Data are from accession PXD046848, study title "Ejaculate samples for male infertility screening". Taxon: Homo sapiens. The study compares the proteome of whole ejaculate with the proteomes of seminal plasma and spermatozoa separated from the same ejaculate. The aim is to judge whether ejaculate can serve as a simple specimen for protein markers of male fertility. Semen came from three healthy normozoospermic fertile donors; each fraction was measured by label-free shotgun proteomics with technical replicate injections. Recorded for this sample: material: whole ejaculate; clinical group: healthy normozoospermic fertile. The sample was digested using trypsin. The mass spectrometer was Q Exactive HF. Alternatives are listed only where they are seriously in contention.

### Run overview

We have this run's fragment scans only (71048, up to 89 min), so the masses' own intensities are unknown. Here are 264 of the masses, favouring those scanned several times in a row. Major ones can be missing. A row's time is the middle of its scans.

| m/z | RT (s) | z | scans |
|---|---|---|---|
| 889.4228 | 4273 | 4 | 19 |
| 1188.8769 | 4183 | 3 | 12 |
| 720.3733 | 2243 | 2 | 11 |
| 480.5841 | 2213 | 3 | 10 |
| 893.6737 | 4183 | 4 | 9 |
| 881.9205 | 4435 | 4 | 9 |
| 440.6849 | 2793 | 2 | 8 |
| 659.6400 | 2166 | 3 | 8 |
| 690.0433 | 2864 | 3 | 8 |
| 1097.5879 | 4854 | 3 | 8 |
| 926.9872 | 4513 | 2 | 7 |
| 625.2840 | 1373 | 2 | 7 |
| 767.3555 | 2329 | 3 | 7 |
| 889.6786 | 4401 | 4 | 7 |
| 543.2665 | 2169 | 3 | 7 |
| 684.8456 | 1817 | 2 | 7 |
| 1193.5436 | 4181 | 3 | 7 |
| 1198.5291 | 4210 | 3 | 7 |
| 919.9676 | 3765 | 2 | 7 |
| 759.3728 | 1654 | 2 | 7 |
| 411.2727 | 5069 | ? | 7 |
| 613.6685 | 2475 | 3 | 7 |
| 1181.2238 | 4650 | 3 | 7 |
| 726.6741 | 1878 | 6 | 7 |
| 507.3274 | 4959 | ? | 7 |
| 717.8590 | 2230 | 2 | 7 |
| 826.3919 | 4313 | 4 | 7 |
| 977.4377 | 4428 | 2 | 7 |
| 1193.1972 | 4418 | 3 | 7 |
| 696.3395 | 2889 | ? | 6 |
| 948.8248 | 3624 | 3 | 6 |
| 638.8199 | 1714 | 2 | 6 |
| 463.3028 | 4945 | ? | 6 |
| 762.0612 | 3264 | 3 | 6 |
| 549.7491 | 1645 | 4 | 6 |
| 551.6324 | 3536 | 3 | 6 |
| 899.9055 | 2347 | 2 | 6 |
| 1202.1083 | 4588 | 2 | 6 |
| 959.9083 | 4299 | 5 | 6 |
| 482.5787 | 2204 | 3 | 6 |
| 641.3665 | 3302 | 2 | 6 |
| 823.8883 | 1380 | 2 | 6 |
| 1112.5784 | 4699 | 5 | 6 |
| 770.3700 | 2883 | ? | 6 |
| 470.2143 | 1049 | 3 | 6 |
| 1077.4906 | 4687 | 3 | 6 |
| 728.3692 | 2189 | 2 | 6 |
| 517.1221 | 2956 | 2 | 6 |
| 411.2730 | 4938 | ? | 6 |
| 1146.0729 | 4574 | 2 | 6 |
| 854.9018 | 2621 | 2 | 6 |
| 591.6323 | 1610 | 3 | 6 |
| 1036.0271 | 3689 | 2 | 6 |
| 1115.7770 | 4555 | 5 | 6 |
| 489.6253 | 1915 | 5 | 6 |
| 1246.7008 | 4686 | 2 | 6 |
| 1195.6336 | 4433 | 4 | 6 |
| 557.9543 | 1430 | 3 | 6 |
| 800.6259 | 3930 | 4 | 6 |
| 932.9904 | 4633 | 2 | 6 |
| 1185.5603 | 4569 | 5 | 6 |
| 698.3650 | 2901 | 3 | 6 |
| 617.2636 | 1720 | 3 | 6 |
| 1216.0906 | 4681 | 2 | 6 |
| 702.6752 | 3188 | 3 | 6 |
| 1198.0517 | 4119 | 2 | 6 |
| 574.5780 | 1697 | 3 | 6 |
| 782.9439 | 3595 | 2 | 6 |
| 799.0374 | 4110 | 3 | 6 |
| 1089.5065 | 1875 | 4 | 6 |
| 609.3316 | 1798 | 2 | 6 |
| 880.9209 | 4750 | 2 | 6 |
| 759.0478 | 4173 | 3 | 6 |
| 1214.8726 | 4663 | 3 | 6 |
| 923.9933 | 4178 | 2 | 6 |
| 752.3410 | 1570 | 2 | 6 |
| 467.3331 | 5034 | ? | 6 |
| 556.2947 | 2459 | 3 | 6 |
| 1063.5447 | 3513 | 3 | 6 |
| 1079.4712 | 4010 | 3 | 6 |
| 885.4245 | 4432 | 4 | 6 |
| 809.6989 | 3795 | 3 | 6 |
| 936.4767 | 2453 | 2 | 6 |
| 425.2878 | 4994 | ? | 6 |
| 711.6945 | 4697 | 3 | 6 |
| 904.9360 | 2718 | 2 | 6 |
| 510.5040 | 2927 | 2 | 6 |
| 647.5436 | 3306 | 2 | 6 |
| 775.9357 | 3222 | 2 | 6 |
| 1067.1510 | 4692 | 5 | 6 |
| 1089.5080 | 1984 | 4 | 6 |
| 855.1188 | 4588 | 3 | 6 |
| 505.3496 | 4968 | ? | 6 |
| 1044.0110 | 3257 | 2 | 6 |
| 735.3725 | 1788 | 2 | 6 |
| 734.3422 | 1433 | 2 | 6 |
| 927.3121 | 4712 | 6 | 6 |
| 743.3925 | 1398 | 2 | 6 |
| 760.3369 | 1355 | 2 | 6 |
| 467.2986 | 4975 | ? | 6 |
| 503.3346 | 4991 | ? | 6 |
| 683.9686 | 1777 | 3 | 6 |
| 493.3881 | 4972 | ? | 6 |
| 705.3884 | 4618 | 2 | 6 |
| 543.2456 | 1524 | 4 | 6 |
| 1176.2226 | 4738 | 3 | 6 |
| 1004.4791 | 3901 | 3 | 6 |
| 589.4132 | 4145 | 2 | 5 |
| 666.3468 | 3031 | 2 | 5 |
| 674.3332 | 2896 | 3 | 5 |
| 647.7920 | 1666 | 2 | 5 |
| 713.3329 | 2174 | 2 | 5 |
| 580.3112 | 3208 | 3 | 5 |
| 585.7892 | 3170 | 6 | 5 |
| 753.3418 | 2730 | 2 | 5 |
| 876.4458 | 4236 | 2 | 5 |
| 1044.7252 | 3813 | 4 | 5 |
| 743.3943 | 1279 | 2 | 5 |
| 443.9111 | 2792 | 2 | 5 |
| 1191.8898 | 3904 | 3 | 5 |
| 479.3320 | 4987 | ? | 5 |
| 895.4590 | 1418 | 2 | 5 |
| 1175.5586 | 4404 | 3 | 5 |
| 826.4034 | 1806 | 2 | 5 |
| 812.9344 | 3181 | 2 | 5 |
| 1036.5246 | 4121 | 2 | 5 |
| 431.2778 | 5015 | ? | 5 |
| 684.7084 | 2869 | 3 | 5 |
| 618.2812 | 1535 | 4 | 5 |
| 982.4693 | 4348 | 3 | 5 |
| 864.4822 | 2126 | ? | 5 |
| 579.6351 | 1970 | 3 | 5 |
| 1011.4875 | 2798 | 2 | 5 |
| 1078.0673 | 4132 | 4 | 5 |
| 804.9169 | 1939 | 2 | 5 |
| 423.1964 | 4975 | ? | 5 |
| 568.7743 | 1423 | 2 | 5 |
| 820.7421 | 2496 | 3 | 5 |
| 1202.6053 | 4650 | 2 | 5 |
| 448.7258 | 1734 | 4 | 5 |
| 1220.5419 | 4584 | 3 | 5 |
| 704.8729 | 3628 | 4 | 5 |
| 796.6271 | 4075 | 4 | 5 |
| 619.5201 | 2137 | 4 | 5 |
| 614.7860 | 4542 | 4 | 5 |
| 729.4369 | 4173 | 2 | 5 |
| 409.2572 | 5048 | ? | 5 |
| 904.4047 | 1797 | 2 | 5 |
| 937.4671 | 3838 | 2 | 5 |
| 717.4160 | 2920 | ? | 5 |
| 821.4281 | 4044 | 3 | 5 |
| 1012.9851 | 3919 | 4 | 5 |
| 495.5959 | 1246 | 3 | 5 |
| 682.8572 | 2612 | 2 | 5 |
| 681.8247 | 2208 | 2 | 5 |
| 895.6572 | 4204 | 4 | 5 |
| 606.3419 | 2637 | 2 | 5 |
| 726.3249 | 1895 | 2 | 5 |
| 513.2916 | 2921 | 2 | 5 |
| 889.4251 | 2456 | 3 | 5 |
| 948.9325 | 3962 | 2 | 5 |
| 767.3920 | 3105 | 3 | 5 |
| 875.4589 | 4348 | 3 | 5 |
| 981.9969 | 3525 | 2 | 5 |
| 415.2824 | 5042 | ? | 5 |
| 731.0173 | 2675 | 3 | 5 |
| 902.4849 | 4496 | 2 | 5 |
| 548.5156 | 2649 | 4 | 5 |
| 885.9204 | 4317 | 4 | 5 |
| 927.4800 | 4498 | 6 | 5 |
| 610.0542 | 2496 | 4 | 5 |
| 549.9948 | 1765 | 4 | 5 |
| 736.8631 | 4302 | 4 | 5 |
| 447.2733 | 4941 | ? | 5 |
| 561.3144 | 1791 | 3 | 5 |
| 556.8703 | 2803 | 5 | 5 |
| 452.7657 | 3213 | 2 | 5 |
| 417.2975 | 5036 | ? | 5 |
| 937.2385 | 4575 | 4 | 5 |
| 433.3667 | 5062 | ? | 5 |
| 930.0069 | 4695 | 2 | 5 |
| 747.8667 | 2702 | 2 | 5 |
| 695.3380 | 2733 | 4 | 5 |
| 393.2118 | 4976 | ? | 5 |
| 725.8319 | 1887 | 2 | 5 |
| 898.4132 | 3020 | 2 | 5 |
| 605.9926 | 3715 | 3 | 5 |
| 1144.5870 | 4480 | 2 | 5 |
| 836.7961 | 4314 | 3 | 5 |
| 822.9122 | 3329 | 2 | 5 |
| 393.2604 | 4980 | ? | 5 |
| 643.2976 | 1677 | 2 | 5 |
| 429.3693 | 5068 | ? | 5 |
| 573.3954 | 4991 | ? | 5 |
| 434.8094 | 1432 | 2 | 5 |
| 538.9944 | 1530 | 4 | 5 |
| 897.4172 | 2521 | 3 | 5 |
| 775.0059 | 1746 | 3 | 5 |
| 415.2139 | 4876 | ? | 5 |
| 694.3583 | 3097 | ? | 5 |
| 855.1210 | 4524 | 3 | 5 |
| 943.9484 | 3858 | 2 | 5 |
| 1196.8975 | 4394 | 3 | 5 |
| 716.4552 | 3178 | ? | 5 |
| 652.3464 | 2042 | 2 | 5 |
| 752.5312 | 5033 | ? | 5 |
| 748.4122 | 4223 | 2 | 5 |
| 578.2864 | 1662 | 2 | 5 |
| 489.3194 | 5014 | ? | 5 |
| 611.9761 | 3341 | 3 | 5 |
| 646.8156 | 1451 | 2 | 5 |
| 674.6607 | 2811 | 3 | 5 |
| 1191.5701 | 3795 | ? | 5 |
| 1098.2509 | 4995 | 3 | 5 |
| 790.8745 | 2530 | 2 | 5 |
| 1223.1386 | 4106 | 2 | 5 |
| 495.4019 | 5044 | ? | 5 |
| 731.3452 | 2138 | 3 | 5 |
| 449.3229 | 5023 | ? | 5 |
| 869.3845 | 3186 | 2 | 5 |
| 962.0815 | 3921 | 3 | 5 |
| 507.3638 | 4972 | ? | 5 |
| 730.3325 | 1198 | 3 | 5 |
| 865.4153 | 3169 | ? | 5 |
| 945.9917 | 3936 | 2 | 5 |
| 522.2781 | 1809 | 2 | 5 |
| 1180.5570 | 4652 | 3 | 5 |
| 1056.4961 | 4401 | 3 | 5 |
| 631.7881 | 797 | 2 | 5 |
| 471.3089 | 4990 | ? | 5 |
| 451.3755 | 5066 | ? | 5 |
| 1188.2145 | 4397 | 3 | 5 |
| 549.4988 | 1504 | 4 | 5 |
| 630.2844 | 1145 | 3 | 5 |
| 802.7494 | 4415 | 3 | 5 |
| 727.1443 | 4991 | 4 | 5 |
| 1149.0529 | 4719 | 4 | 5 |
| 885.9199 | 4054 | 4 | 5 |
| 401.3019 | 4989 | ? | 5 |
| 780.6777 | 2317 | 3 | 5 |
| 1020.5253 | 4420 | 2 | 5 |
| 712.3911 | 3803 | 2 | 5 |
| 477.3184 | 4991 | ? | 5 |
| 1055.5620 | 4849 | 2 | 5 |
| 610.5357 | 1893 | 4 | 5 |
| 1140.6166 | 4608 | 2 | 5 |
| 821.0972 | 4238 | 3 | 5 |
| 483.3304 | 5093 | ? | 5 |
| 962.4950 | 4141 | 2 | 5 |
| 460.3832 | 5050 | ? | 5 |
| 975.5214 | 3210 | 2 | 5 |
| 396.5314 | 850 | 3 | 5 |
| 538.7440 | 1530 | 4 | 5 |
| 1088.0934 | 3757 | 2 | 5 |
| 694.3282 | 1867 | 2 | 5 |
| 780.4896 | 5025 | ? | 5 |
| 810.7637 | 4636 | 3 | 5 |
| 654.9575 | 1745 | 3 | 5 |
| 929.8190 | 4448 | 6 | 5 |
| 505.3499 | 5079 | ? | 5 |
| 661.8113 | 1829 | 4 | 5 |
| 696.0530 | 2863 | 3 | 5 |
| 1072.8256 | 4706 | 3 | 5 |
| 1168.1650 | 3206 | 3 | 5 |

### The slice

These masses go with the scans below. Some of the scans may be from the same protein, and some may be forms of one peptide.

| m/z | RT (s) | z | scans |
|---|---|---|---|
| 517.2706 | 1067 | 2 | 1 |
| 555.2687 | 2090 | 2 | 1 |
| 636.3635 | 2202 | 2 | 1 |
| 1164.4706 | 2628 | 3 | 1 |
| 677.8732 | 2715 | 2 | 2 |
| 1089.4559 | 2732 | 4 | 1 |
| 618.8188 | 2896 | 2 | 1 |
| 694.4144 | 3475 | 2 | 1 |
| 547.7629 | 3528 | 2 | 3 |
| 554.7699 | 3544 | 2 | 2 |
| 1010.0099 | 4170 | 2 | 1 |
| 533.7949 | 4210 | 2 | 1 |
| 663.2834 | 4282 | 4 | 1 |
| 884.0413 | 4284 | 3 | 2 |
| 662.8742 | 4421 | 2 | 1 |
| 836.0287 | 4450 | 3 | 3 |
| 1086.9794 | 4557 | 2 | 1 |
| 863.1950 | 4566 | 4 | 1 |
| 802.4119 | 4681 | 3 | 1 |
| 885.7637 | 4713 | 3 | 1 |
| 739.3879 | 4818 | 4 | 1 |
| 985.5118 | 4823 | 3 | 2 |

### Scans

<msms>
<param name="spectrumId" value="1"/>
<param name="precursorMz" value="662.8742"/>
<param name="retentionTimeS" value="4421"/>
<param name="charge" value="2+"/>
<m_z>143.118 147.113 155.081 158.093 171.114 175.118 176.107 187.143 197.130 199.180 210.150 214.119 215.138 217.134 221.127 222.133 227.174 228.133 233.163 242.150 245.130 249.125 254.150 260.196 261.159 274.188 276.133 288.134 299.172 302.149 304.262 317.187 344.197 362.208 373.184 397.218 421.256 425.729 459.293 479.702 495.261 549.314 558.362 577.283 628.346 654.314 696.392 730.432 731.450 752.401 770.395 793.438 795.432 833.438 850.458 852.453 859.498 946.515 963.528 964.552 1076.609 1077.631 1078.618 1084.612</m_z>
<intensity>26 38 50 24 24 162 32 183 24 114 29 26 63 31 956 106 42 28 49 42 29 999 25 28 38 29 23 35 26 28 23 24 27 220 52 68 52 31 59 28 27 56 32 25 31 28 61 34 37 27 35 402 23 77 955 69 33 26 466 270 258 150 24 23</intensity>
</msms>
Best candidate: TFLLGPFQFVR, confident, 99%
Fragment ions:
143.118: int(LG-CO)
155.081: int(GP)
158.093: y1-NH3+
171.114: int(LG)
175.118: y1+
199.180: int(LL-CO)
217.134: int(PF-CO)
221.127: a2+
227.174: int(LL)
233.163: int(FL-CO)
245.130: int(PF)
249.125: b2+
261.159: int(FL)
274.188: y2+
276.133: int(FQ)
302.149: int(GPF)
344.197: b3-H2O+
362.208: b3+
397.218: y6++
421.256: y3+
425.729: y7++
549.314: y4+
696.392: y5+
793.438: y6+
833.438: y7-NH3+
850.458: y7+
946.515: y8-NH3+
963.528: y8+
1076.609: y9+

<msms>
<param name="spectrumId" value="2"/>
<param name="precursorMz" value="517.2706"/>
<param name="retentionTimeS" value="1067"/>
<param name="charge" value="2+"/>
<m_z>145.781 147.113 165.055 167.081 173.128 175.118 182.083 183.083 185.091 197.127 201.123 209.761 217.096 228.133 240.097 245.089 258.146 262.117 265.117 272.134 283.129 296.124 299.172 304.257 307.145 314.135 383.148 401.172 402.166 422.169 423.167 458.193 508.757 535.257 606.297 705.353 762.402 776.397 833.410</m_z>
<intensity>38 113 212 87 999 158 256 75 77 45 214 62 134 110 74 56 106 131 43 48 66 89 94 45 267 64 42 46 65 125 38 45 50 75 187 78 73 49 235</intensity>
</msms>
Best candidate: TVGAVALDC[+57.0215]K, confident, 99%
Fragment ions:
147.113: y1+
173.128: a2+
201.123: b2+
228.133: int(VGA)
258.146: b3+
299.172: int(GAVA)
307.145: y2+
422.169: y3+
508.757: parent-NH3++
535.257: y4+
606.297: y5+
705.353: y6+
776.397: y7+
833.410: y8+

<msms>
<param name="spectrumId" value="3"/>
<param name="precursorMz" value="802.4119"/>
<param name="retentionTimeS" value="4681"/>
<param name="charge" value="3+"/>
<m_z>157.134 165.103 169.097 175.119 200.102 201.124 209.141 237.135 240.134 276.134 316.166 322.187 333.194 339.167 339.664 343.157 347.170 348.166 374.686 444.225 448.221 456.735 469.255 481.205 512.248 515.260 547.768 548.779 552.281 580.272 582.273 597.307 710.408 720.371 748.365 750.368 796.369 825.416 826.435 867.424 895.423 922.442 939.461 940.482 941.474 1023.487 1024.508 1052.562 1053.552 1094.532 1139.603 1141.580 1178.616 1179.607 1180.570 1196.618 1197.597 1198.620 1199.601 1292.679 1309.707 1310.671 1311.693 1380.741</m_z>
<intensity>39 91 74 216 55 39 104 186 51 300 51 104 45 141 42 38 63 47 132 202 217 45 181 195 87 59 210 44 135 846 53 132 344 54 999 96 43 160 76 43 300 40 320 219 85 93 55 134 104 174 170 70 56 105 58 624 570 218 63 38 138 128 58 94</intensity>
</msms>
Best candidate: LLELHVNYYVLEEAWC[+57.0215]VVR, possible, 60%
Fragment ions:
175.119: y1+

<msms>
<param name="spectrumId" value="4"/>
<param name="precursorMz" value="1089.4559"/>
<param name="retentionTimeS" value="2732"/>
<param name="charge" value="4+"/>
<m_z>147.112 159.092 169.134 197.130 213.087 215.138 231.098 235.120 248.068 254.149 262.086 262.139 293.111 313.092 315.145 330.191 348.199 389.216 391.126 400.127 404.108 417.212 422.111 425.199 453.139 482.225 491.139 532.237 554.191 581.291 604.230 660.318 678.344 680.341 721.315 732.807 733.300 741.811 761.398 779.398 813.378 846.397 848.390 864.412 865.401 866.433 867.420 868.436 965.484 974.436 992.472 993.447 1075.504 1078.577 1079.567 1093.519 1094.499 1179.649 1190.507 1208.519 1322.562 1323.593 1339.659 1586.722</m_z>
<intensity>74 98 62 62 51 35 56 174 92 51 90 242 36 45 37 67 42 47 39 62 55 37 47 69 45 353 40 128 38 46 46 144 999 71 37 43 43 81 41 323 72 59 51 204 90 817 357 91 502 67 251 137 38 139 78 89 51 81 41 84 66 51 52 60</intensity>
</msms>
Best candidate: HPINSEWQTDNC[+57.0215]ETC[+57.0215]TC[+57.0215]YETEISC[+57.0215]C[+57.0215]TLVSTPVGYDK, confident, 99%
Fragment ions:
147.112: y1+
159.092: imm. W
169.134: int(PV-CO)
197.130: int(PV)
213.087: int(ET-H2O)
215.138: int(TL)
231.098: int(ET)
235.120: b2+
248.068: int(SC[+57.0215])
254.149: int(PVG)
262.086: int(TC[+57.0215])
262.139: y2+
293.111: int(YE)
315.145: int(WQ)
330.191: b3-H2O+
348.199: b3+
391.126: int(C[+57.0215]ET)
417.212: int(PVGY)
425.199: y3+
482.225: y4+
532.237: int(PVGYD)
554.191: int(TC[+57.0215]YE)
581.291: y5+
660.318: b6-H2O+
678.344: y6+
732.807: b12-H2O++
733.300: b12-NH3++
741.811: b12++
779.398: y7+
846.397: b7-H2O+
864.412: b7+
866.433: y8+
965.484: y9+
974.436: b8-H2O+
992.472: b8+
1075.504: b9-H2O+
1078.577: y10+
1093.519: b9+
1190.507: b10-H2O+
1208.519: b10+
1322.562: b11+
1339.659: y12+
1586.722: y14+

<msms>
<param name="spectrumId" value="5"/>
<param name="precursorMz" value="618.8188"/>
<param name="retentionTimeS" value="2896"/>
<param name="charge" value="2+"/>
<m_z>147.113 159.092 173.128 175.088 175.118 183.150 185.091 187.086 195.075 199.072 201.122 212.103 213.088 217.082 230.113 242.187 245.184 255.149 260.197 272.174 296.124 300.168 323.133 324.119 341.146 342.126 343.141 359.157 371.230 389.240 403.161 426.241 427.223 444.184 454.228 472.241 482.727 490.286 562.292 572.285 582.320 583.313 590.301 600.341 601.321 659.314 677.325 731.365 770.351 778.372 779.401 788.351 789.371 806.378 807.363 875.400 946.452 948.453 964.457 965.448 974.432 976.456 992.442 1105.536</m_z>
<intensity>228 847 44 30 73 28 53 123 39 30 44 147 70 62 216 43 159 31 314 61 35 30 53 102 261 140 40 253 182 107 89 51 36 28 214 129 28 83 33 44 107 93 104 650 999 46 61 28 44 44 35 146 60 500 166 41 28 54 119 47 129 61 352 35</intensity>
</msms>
Best candidate: K[+14.0157]TC[+57.0215]SVSEWII, probable, 85%
Fragment ions:
159.092: imm. W
245.184: y2+
403.161: int(SEW)
572.285: b5-H2O+
590.301: b5+
659.314: b6-H2O+
677.325: b6+
778.372: a7+
788.351: b7-H2O+
806.378: b7+
964.457: a8+
974.432: b8-H2O+
992.442: b8+
1105.536: b9+

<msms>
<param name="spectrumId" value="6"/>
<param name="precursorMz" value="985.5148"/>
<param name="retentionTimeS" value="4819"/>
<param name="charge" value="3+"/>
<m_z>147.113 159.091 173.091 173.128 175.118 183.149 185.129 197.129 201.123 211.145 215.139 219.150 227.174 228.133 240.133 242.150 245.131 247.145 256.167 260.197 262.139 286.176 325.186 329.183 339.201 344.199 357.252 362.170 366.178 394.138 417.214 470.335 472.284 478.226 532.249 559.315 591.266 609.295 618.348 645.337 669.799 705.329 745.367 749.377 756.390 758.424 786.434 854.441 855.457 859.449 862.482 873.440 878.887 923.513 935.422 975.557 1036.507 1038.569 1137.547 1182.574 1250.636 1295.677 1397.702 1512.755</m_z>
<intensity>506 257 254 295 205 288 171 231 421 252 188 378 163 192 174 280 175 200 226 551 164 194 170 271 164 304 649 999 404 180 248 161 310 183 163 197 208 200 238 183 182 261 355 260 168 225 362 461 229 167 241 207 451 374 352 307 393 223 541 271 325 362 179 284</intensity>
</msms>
Best candidate: VFDMLTVAALIDEQILC[+57.0215]VHGGLSPDIK, probable, 90%
Fragment ions:
147.113: y1+
219.150: a2+
228.133: int(GGL)
242.150: int(VAA)
247.145: b2+
256.167: int(AAL)
260.197: y2+
362.170: b3+
472.284: y4+
559.315: y5+
786.434: y8+
859.449: b8-H2O+
1182.574: y11+
1295.677: y12+

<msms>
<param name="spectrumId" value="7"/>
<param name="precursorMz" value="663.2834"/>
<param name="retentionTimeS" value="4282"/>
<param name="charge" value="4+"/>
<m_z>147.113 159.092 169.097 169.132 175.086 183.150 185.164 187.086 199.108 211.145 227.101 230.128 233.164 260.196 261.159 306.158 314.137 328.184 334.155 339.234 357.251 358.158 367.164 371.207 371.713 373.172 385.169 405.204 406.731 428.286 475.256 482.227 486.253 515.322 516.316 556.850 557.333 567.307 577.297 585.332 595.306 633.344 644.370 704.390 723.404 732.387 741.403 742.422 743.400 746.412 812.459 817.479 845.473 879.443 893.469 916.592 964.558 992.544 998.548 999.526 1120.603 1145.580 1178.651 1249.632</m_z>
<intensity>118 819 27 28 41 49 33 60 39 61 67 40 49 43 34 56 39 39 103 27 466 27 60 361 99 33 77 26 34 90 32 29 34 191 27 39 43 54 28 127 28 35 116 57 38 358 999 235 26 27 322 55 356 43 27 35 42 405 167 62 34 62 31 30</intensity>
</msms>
Best candidate: HHFQEFSFGGGLFDDMFEDMEK, possible, 45%
Fragment ions:
147.113: y1+
227.101: b5+++
373.172: b9+++
Probable co-eluting peptide: KEDLVFIFWAPESAPLK, 3+, precursor 664.03. Ions: y2+ 260.196, y3+ 357.251, y4+ 428.286, b4+ 486.253, y5+ 515.322, b7+ 845.473, b8+ 992.544

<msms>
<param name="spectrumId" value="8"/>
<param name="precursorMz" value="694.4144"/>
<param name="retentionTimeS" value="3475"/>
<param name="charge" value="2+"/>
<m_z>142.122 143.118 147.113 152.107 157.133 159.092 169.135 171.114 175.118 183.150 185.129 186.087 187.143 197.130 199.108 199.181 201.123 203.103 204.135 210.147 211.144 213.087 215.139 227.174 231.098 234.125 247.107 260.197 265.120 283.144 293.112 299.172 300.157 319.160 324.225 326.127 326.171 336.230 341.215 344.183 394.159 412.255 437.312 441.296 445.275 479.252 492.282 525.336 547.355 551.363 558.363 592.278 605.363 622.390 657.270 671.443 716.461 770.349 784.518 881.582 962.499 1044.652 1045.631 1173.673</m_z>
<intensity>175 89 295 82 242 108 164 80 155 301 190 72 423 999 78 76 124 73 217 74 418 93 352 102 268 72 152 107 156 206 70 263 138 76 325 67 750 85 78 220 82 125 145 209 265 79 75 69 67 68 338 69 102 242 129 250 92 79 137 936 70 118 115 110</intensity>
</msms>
Best candidate: LTEYPLIINAIK, confident, 99%
Fragment ions:
147.113: y1+
157.133: int(AI-CO)
183.150: int(PL-CO)
185.129: int(AI)
186.087: int(NA)
187.143: a2+
197.130: b2-H2O+
199.181: int(LI-CO)
203.103: int(TE-CO)
211.144: int(PL)
213.087: int(TE-H2O)
215.139: b2+
227.174: int(LI)
231.098: int(TE)
260.197: y2+
265.120: int(EY-CO)
293.112: int(EY)
299.172: int(INA)
324.225: int(PLI)
326.171: b3-H2O+
336.230: y6++
344.183: b3+
394.159: int(TEY)
412.255: int(IINA)
437.312: int(PLII)
441.296: y8++
445.275: y4+
558.363: y5+
622.390: int(PLIINA)
671.443: y6+
784.518: y7+
881.582: y8+
1044.652: y9+
1173.673: y10+

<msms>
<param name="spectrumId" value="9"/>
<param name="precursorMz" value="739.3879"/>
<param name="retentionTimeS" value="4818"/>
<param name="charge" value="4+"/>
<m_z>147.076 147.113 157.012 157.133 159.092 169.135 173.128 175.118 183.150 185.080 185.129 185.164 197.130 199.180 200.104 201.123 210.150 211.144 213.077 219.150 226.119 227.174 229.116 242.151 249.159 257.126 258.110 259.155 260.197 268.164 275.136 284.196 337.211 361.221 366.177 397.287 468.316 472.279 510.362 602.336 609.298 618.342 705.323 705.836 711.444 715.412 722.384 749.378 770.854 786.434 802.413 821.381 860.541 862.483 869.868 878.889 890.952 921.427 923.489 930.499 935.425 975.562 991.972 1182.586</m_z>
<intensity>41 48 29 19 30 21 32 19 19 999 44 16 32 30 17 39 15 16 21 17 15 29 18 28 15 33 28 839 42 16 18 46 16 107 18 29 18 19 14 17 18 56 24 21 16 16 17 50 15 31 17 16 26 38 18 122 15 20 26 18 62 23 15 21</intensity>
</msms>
Same neutral mass as scan 6, in a different charge state and at about the same time. Recurring here: scan 6's y1+, y2+, y4+, y8+ and y11+.
Best candidate: VFDMLTVAALIDEQILC[+57.0215]VHGGLSPDIK, probable, 90%
Fragment ions:
147.113: y1+
219.150: a2+
260.197: y2+
472.279: y4+
786.434: y8+
890.952: y16++
923.489: y9+
1182.586: y11+

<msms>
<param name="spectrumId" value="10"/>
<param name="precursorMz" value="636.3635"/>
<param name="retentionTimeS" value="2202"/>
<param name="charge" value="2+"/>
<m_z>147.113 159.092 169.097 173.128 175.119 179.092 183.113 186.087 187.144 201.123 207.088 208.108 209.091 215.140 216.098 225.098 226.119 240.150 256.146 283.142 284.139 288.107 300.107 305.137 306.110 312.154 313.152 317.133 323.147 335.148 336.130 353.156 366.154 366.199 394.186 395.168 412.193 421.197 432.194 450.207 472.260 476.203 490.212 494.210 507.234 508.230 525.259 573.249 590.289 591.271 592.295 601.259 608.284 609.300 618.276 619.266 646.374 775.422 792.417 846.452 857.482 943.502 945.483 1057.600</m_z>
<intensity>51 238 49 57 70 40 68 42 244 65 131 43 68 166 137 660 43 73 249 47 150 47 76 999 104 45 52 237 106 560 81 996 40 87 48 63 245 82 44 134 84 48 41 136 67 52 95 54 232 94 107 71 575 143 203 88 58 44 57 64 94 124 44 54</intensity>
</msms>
Best candidate: TLISPAQALETK, possible, 50%
Fragment ions:
147.113: y1+
187.144: a2+
215.140: b2+
857.482: y8+
1057.600: y10+

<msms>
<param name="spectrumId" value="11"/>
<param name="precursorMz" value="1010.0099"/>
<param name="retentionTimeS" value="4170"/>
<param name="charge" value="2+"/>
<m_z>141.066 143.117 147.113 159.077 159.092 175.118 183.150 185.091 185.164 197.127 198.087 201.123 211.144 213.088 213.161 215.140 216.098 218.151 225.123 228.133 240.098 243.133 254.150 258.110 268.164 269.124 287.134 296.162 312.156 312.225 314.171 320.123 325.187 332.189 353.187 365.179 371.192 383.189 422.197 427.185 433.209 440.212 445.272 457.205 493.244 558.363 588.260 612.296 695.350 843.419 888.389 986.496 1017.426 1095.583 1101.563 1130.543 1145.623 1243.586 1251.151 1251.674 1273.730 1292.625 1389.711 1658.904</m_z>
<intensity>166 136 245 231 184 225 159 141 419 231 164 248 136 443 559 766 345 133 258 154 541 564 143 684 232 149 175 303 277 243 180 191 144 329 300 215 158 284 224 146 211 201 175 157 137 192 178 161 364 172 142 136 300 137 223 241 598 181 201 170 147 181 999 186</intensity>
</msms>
Best candidate: EQLSATPPDFSC[+57.0215]ALELLK, possible, 60%
Fragment ions:
147.113: y1+
240.098: b2-H2O+
258.110: b2+
296.162: int(TPP)
353.187: b3-H2O+
371.192: b3+
440.212: b4-H2O+
457.205: int(PPDF)
612.296: b6-H2O+
695.350: y12++
1389.711: y12+
Probable co-eluting peptide: ELASQPDVDGFLVGGASLKPEFVDIINAK, 3+, precursor 1010.52. Ions: y2+ 218.151, b2+ 243.133, b3+ 314.171, y5+ 558.363, y10+ 1145.623, y16+ 1658.904

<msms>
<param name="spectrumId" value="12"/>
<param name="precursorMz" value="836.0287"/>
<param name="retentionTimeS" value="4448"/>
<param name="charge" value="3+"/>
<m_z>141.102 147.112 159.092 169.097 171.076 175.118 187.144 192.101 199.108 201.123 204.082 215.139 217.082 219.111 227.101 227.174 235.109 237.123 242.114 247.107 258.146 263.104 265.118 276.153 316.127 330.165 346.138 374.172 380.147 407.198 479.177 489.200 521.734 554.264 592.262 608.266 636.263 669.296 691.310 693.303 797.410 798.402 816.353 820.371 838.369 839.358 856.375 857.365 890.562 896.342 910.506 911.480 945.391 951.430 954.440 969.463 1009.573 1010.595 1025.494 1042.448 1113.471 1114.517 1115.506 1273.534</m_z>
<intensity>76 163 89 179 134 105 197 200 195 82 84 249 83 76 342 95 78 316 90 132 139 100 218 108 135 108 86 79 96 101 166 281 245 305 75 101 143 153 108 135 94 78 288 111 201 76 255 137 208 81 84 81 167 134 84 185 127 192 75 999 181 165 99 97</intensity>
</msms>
Best candidate: YTDFDTLIYTC[+57.0215]APEFDFMEK, confident, 99%
Fragment ions:
141.102: int(AP-CO)
147.112: y1+
169.097: int(AP)
187.144: int(TL-CO)
199.108: int(PE-CO)
215.139: int(TL)
217.082: int(TD)
227.101: int(PE)
227.174: int(LI)
235.109: int(DF-CO)
237.123: a2+
247.107: b2-H2O+
258.146: y2-H2O+
263.104: int(DF)
265.118: b2+
276.153: y2+
330.165: int(DTL)
374.172: int(PEF)
380.147: b3+
407.198: y3+
479.177: int(TDFD)
489.200: int(PEFD)
521.734: y8++
554.264: y4+
636.263: int(PEFDF)
669.296: y5+
816.353: y6+
838.369: b7-H2O+
856.375: b7+
945.391: y7+
951.430: b8-H2O+
969.463: b8+
1042.448: y8+
1113.471: y9+
1114.517: b9-H2O+
1273.534: y10+

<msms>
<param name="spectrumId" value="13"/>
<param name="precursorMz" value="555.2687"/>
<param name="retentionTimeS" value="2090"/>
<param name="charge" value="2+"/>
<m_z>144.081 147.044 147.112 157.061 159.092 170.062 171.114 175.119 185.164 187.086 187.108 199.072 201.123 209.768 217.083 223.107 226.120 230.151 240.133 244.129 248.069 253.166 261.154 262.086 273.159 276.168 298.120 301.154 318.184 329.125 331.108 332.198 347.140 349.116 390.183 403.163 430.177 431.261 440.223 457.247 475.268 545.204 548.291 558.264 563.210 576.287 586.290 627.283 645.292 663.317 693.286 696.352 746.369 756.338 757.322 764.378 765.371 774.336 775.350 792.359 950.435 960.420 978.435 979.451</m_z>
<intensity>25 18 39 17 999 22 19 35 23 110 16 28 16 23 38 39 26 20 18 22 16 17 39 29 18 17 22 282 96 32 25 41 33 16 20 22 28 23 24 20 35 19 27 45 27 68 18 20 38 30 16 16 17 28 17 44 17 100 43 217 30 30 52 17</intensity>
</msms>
Best candidate: KTC[+57.0215]SVSEWI, confident, 98%
Fragment ions:
159.092: imm. W
187.108: int(SV)
199.072: int(SE-H2O)
217.083: int(SE)
230.151: b2+
248.069: int(C[+57.0215]S)
262.086: int(TC[+57.0215])
318.184: y2+
347.140: int(C[+57.0215]SV)
390.183: b3+
403.163: int(SEW)
548.291: a5+
576.287: b5+
663.317: b6+
792.359: b7+
978.435: b8+

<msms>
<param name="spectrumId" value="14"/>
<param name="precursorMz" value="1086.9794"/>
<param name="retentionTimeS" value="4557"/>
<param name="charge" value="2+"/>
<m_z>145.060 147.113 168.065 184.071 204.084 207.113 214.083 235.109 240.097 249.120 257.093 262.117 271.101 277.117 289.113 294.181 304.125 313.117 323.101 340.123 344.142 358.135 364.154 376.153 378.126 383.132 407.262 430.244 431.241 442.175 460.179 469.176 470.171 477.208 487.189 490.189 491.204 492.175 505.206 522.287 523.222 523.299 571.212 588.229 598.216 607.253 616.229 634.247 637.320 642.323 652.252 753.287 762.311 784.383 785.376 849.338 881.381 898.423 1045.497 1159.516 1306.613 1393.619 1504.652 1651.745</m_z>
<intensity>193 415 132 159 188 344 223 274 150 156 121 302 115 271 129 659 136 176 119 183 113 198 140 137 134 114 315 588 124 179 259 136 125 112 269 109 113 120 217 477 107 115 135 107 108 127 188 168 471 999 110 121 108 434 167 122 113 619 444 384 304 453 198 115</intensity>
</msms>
Best candidate: GSGSSFEQSFNFNFDDLFK, confident, 99%
Fragment ions:
145.060: b2+
147.113: y1+
184.071: b3-H2O+
207.113: int(SF-CO)
235.109: int(SF)
249.120: int(FE-CO)
262.117: int(FN)
271.101: b4-H2O+
277.117: int(FE)
289.113: b4+
294.181: y2+
344.142: int(DDL)
358.135: b5-H2O+
376.153: b5+
378.126: int(FDD)
407.262: y3+
477.208: int(QSFN)
505.206: b6-H2O+
522.287: y4+
523.222: b6+
634.247: b7-H2O+
637.320: y5+
652.252: b7+
762.311: b8-H2O+
784.383: y6+
849.338: b9-H2O+
898.423: y7+
1045.497: y8+
1306.613: y10+
1393.619: y11+
1504.652: y12-NH3+

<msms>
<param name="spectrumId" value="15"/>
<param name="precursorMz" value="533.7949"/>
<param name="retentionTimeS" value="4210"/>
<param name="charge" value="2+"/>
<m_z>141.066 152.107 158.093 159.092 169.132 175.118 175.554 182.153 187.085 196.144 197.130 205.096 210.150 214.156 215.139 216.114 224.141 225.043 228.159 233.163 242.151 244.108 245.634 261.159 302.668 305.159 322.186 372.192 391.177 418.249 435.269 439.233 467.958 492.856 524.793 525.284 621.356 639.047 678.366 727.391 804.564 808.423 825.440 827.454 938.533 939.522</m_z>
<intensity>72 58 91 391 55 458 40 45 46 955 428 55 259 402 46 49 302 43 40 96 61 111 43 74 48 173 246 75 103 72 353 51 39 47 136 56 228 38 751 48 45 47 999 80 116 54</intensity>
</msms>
Best candidate: QLFGWLFR, confident, 99%
Fragment ions:
158.093: y1-NH3+
159.092: imm. W
175.118: y1+
205.096: int(FG)
214.156: a2+
216.114: int(GW-CO)
224.141: b2-H2O+
233.163: int(LF-CO)
242.151: b2+
244.108: int(GW)
261.159: int(LF)
302.668: y4-NH3++
305.159: y2-NH3+
322.186: y2+
372.192: b3-NH3+
391.177: int(FGW)
418.249: y3-NH3+
435.269: y3+
524.793: parent-H2O++
525.284: parent-NH3++
621.356: y4+
678.366: y5+
727.391: b6-H2O+
808.423: y6-NH3+
825.440: y6+
938.533: y7+

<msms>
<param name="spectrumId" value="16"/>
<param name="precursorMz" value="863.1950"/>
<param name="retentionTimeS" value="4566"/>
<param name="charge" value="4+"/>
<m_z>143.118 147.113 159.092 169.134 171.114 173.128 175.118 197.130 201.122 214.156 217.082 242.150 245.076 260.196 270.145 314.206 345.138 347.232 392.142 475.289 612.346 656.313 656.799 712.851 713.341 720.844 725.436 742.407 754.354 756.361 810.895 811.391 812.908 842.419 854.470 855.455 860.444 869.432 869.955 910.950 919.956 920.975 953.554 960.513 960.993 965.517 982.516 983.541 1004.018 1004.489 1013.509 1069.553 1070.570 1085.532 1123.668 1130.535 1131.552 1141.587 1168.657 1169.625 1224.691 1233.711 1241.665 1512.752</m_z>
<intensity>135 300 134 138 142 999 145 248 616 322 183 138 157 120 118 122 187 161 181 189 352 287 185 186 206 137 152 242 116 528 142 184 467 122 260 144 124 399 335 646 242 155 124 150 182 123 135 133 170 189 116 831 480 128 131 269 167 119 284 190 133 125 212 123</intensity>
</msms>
Best candidate: SLLEDFHSRPEEAILTVSEQVSQEIHQSLK, confident, 99%
Fragment ions:
147.113: y1+
173.128: a2+
201.122: b2+
217.082: int(SE)
245.076: int(ED)
260.196: y2+
314.206: b3+
345.138: int(SEQ)
347.232: y3+
392.142: int(EDF)
475.289: y4+
612.346: y5+
656.313: b11++
720.844: b12++
725.436: y6+
756.361: b13++
812.908: b14++
842.419: b7+
854.470: y7+
860.444: b15-H2O++
869.432: b15++
910.950: b16-H2O++
919.956: b16++
960.513: b17-H2O++
960.993: b17-NH3++
965.517: y8-NH3+
982.516: y8+
1004.018: b18-H2O++
1004.489: b18-NH3++
1069.553: y9+
1085.532: b9+
1141.587: b20++
1512.752: y13+

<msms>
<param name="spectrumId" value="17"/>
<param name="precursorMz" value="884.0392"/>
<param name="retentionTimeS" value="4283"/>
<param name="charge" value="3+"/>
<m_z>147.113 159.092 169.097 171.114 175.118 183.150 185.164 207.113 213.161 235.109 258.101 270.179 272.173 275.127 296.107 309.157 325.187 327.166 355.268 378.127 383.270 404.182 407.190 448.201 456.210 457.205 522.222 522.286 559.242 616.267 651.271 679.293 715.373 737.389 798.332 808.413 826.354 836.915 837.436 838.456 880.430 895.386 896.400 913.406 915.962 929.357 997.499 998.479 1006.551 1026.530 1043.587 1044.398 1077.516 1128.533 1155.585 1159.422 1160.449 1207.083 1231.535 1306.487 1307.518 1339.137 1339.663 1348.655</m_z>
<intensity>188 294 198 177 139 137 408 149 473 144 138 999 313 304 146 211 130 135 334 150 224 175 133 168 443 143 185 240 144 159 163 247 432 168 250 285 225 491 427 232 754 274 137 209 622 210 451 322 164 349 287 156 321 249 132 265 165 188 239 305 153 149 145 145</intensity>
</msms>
Best candidate: HHFQEFSFGGGLFDDMFEDMEK, confident, 99%
Fragment ions:
147.113: y1+
275.127: b2+
378.127: int(FDD)
404.182: b3-H2O+
407.190: y3+
448.201: b7-H2O++
457.205: b7++
522.222: y4+
559.242: b9++
616.267: b11++
651.271: y5+
679.293: b5+
798.332: y6+
826.354: b6+
895.386: b7-H2O+
913.406: b7+
929.357: y7+
1044.398: y8+
1159.422: y9+
1231.535: b11+
1306.487: y10+

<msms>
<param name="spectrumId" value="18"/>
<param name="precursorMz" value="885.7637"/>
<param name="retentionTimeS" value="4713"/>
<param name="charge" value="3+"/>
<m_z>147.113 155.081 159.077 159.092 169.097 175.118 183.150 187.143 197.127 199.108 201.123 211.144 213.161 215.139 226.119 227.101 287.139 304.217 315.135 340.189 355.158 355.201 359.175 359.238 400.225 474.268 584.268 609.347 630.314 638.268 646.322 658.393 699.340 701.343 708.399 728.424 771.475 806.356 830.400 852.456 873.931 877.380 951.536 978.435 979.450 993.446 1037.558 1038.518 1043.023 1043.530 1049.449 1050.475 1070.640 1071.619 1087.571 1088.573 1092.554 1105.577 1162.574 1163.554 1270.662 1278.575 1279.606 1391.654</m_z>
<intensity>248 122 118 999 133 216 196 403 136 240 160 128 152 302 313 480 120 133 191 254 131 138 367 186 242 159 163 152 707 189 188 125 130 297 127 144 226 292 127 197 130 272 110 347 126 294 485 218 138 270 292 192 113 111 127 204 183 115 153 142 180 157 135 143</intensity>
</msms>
Best candidate: TIYDIAWC[+57.0215]QLTGALATAC[+57.0215]GDDAIR, probable, 90%
Fragment ions:
159.092: imm. W
175.118: y1+
187.143: a2+
197.127: b2-H2O+
215.139: b2+
359.238: y3+
474.268: y4+
646.322: y6+
806.356: y7+
877.380: y8+
978.435: y9+
1049.449: y10+
1162.574: y11+
1391.654: y14+

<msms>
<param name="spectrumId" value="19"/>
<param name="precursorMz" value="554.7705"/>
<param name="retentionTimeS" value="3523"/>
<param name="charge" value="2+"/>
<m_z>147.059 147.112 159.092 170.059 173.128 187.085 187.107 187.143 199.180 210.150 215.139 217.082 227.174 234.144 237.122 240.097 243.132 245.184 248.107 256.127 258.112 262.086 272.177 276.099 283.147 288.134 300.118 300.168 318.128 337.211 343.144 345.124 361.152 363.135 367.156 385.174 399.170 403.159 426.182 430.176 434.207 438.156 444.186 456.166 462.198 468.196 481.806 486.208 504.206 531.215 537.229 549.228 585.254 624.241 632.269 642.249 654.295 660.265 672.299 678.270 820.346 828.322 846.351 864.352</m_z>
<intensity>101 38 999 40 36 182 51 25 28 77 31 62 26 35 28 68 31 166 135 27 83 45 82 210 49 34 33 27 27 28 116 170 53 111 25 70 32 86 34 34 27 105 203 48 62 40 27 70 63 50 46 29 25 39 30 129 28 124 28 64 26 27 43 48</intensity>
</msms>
Relative to scan 5, this peptide measures about 128.10 Da lighter. Shared peaks include that scan's y2+. Moved by the same mass: that scan's b5+ to 462.198 (b4+ here), b6+ to 549.228 (b5+ here), b7+ to 678.270 (b6+ here), b8+ to 864.352 (b7+ here).
Best candidate: TC[+71.0371]SVSEWII, likely, 75%
Fragment ions:
159.092: imm. W
187.107: int(SV)
217.082: int(SE)
227.174: y2-H2O+
245.184: y2+
248.107: a2+
262.086: int(C[+71.0371]S)
276.099: b2+
300.168: int(WI)
343.144: int(C[+71.0371]SV-H2O)
345.124: b3-H2O+
361.152: int(C[+71.0371]SV)
363.135: b3+
403.159: int(SEW)
434.207: a4+
444.186: b4-H2O+
462.198: b4+
531.215: b5-H2O+
549.228: b5+
660.265: b6-H2O+
678.270: b6+
864.352: b7+

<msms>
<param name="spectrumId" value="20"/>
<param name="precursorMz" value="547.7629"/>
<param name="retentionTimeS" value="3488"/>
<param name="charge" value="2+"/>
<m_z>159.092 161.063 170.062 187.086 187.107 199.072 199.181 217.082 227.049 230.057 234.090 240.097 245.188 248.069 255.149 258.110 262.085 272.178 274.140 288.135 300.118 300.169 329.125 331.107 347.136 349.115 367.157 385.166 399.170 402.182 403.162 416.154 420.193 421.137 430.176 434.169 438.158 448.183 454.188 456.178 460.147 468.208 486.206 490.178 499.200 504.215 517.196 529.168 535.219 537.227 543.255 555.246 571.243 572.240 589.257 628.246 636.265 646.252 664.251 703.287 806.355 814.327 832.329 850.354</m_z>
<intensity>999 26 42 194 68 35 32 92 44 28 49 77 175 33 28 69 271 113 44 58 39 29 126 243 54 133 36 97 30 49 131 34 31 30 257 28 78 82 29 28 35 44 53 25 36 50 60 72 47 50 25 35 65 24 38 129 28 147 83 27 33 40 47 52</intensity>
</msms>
Relative to scan 5, this peptide measures about 142.11 Da lighter. Recurring here: scan 5's y2+. Shifted by that mass: that scan's b5+ to 448.183 (b4+ here), b6+ to 535.219 (b5+ here), b7+ to 664.251 (b6+ here).
Best candidate: TC[+57.0215]SVSEWII, confident, 99%
Fragment ions:
159.092: imm. W
187.107: int(SV)
199.072: int(SE-H2O)
217.082: int(SE)
230.057: int(C[+57.0215]S-H2O)
234.090: a2+
245.188: y2+
248.069: int(C[+57.0215]S)
262.085: b2+
274.140: int(SVS)
300.169: int(WI)
329.125: int(C[+57.0215]SV-H2O)
331.107: b3-H2O+
347.136: int(C[+57.0215]SV)
349.115: b3+
403.162: int(SEW)
420.193: a4+
430.176: b4-H2O+
434.169: int(C[+57.0215]SVS)
448.183: b4+
535.219: b5+
636.265: a6+
646.252: b6-H2O+
664.251: b6+
832.329: b7-H2O+
850.354: b7+

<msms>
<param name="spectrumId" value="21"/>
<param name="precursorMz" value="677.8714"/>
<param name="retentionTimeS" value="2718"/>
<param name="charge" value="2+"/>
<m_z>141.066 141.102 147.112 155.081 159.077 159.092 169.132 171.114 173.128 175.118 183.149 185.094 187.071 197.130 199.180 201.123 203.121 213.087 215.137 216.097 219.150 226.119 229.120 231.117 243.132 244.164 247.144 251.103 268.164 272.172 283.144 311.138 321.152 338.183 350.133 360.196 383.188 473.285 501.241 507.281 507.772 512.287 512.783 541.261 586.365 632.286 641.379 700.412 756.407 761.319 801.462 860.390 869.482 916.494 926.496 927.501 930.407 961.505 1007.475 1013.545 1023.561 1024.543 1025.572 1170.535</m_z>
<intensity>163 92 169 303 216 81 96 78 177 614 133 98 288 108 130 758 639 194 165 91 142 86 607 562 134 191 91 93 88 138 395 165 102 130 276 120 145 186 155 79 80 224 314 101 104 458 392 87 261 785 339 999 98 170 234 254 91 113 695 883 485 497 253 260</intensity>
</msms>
Best candidate: DLLPDTNIIANR, confident, 99%
Fragment ions:
175.118: y1+
201.123: a2+
229.120: b2+
360.196: y3+
473.285: y4+
507.281: y9++
541.261: int(PDTNI)
586.365: y5+
700.412: y6+
801.462: y7+
916.494: y8+
1013.545: y9+
Probable co-eluting peptide: MVVPGLDGAQIPR, 2+, precursor 676.87. Ions: b2+ 231.117, y2+ 272.172, y6+ 641.379, y7+ 756.407, y8+ 869.482, y10+ 1023.561

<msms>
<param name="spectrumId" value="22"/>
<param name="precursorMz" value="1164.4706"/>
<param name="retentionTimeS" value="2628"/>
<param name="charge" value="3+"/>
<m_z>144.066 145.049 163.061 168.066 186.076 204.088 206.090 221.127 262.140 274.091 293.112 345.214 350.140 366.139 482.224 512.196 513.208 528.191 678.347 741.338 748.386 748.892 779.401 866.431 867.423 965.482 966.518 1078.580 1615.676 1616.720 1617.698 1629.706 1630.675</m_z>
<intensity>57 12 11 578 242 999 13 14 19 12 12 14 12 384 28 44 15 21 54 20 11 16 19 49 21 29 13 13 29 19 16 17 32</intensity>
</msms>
Against scan 4, this peptide measures about 863.40 Da lighter. The peaks in common include that scan's y2+, y4+, y6+, y7+, y8+, y9+ and y10+.
Best candidate: QTDNC[+57.0215]ETC[+57.0215]TC[+57.0215]YETEISC[+57.0215]C[+57.0215]TLVSTPVGYDK, probable, 90%
Fragment ions:
262.140: y2+
482.224: y4+
678.347: y6+
741.338: y13-H2O++
779.401: y7+
866.431: y8+
965.482: y9+
1078.580: y10+

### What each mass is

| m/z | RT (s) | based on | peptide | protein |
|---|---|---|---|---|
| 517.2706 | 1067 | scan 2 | TVGAVALDC[+57.0215]K | ASRGL1 |
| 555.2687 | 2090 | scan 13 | KTC[+57.0215]SVSEWI | MSMB |
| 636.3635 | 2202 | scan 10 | TLISPAQALETK (only a guess) | TCP11, if the peptide is right |
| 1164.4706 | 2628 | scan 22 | QTDNC[+57.0215]ETC[+57.0215]TC[+57.0215]YETEISC[+57.0215]C[+57.0215]TLVSTPVGYDK | MSMB |
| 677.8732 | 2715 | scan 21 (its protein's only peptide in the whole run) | DLLPDTNIIANR | ADAM7 (rests on one peptide) |
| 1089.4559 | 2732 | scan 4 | HPINSEWQTDNC[+57.0215]ETC[+57.0215]TC[+57.0215]YETEISC[+57.0215]C[+57.0215]TLVSTPVGYDK | MSMB |
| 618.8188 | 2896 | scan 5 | K[+14.0157]TC[+57.0215]SVSEWII | MSMB |
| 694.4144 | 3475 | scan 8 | LTEYPLIINAIK | DPY19L2 |
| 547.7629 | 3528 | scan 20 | TC[+57.0215]SVSEWII | MSMB |
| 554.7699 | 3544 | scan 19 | TC[+71.0371]SVSEWII (uncertain) | MSMB, if the peptide is right |
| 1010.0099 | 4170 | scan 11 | EQLSATPPDFSC[+57.0215]ALELLK (uncertain) | TCP11, if the peptide is right |
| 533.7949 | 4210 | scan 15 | QLFGWLFR | DPY19L2 |
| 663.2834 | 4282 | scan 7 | HHFQEFSFGGGLFDDMFEDMEK (only a guess) | DNAJB9, if the peptide is right |
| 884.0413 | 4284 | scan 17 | HHFQEFSFGGGLFDDMFEDMEK | DNAJB9 |
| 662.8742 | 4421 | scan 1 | TFLLGPFQFVR | DPY19L2 |
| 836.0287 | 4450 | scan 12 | YTDFDTLIYTC[+57.0215]APEFDFMEK | DPY19L2 |
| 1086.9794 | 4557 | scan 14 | GSGSSFEQSFNFNFDDLFK | DNAJB9 |
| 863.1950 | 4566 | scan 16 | SLLEDFHSRPEEAILTVSEQVSQEIHQSLK | TCP11 |
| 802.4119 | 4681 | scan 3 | LLELHVNYYVLEEAWC[+57.0215]VVR (uncertain) | DPY19L2, if the peptide is right |
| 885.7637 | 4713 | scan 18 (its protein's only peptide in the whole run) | TIYDIAWC[+57.0215]QLTGALATAC[+57.0215]GDDAIR | CIAO1 (rests on one peptide) |
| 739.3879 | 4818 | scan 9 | VFDMLTVAALIDEQILC[+57.0215]VHGGLSPDIK | PPP6C |
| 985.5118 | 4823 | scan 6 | VFDMLTVAALIDEQILC[+57.0215]VHGGLSPDIK | PPP6C |

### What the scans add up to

- Scans 1, 8, 12 and 15: 4 peptides of Probable C-mannosyltransferase DPY19L2 (DPY19L2, Q6NUT2). These scans cover residues 76-86, 178-189, 467-486 and 575-582 of its 758 residues. Scan 3 may belong here too.
- Scans 4, 5, 13, 20 and 22: 5 peptides of Beta-microseminoprotein (MSMB, P08118). These scans cover residues 46-81 and 105-114 of its 114 residues. Scan 19 may belong here too.
- Scans 14 and 17: 2 peptides of DnaJ homolog subfamily B member 9 (DNAJB9, Q9UBS3). These scans cover residues 102-120 and 154-175 of its 223 residues. Scan 7 may belong here too.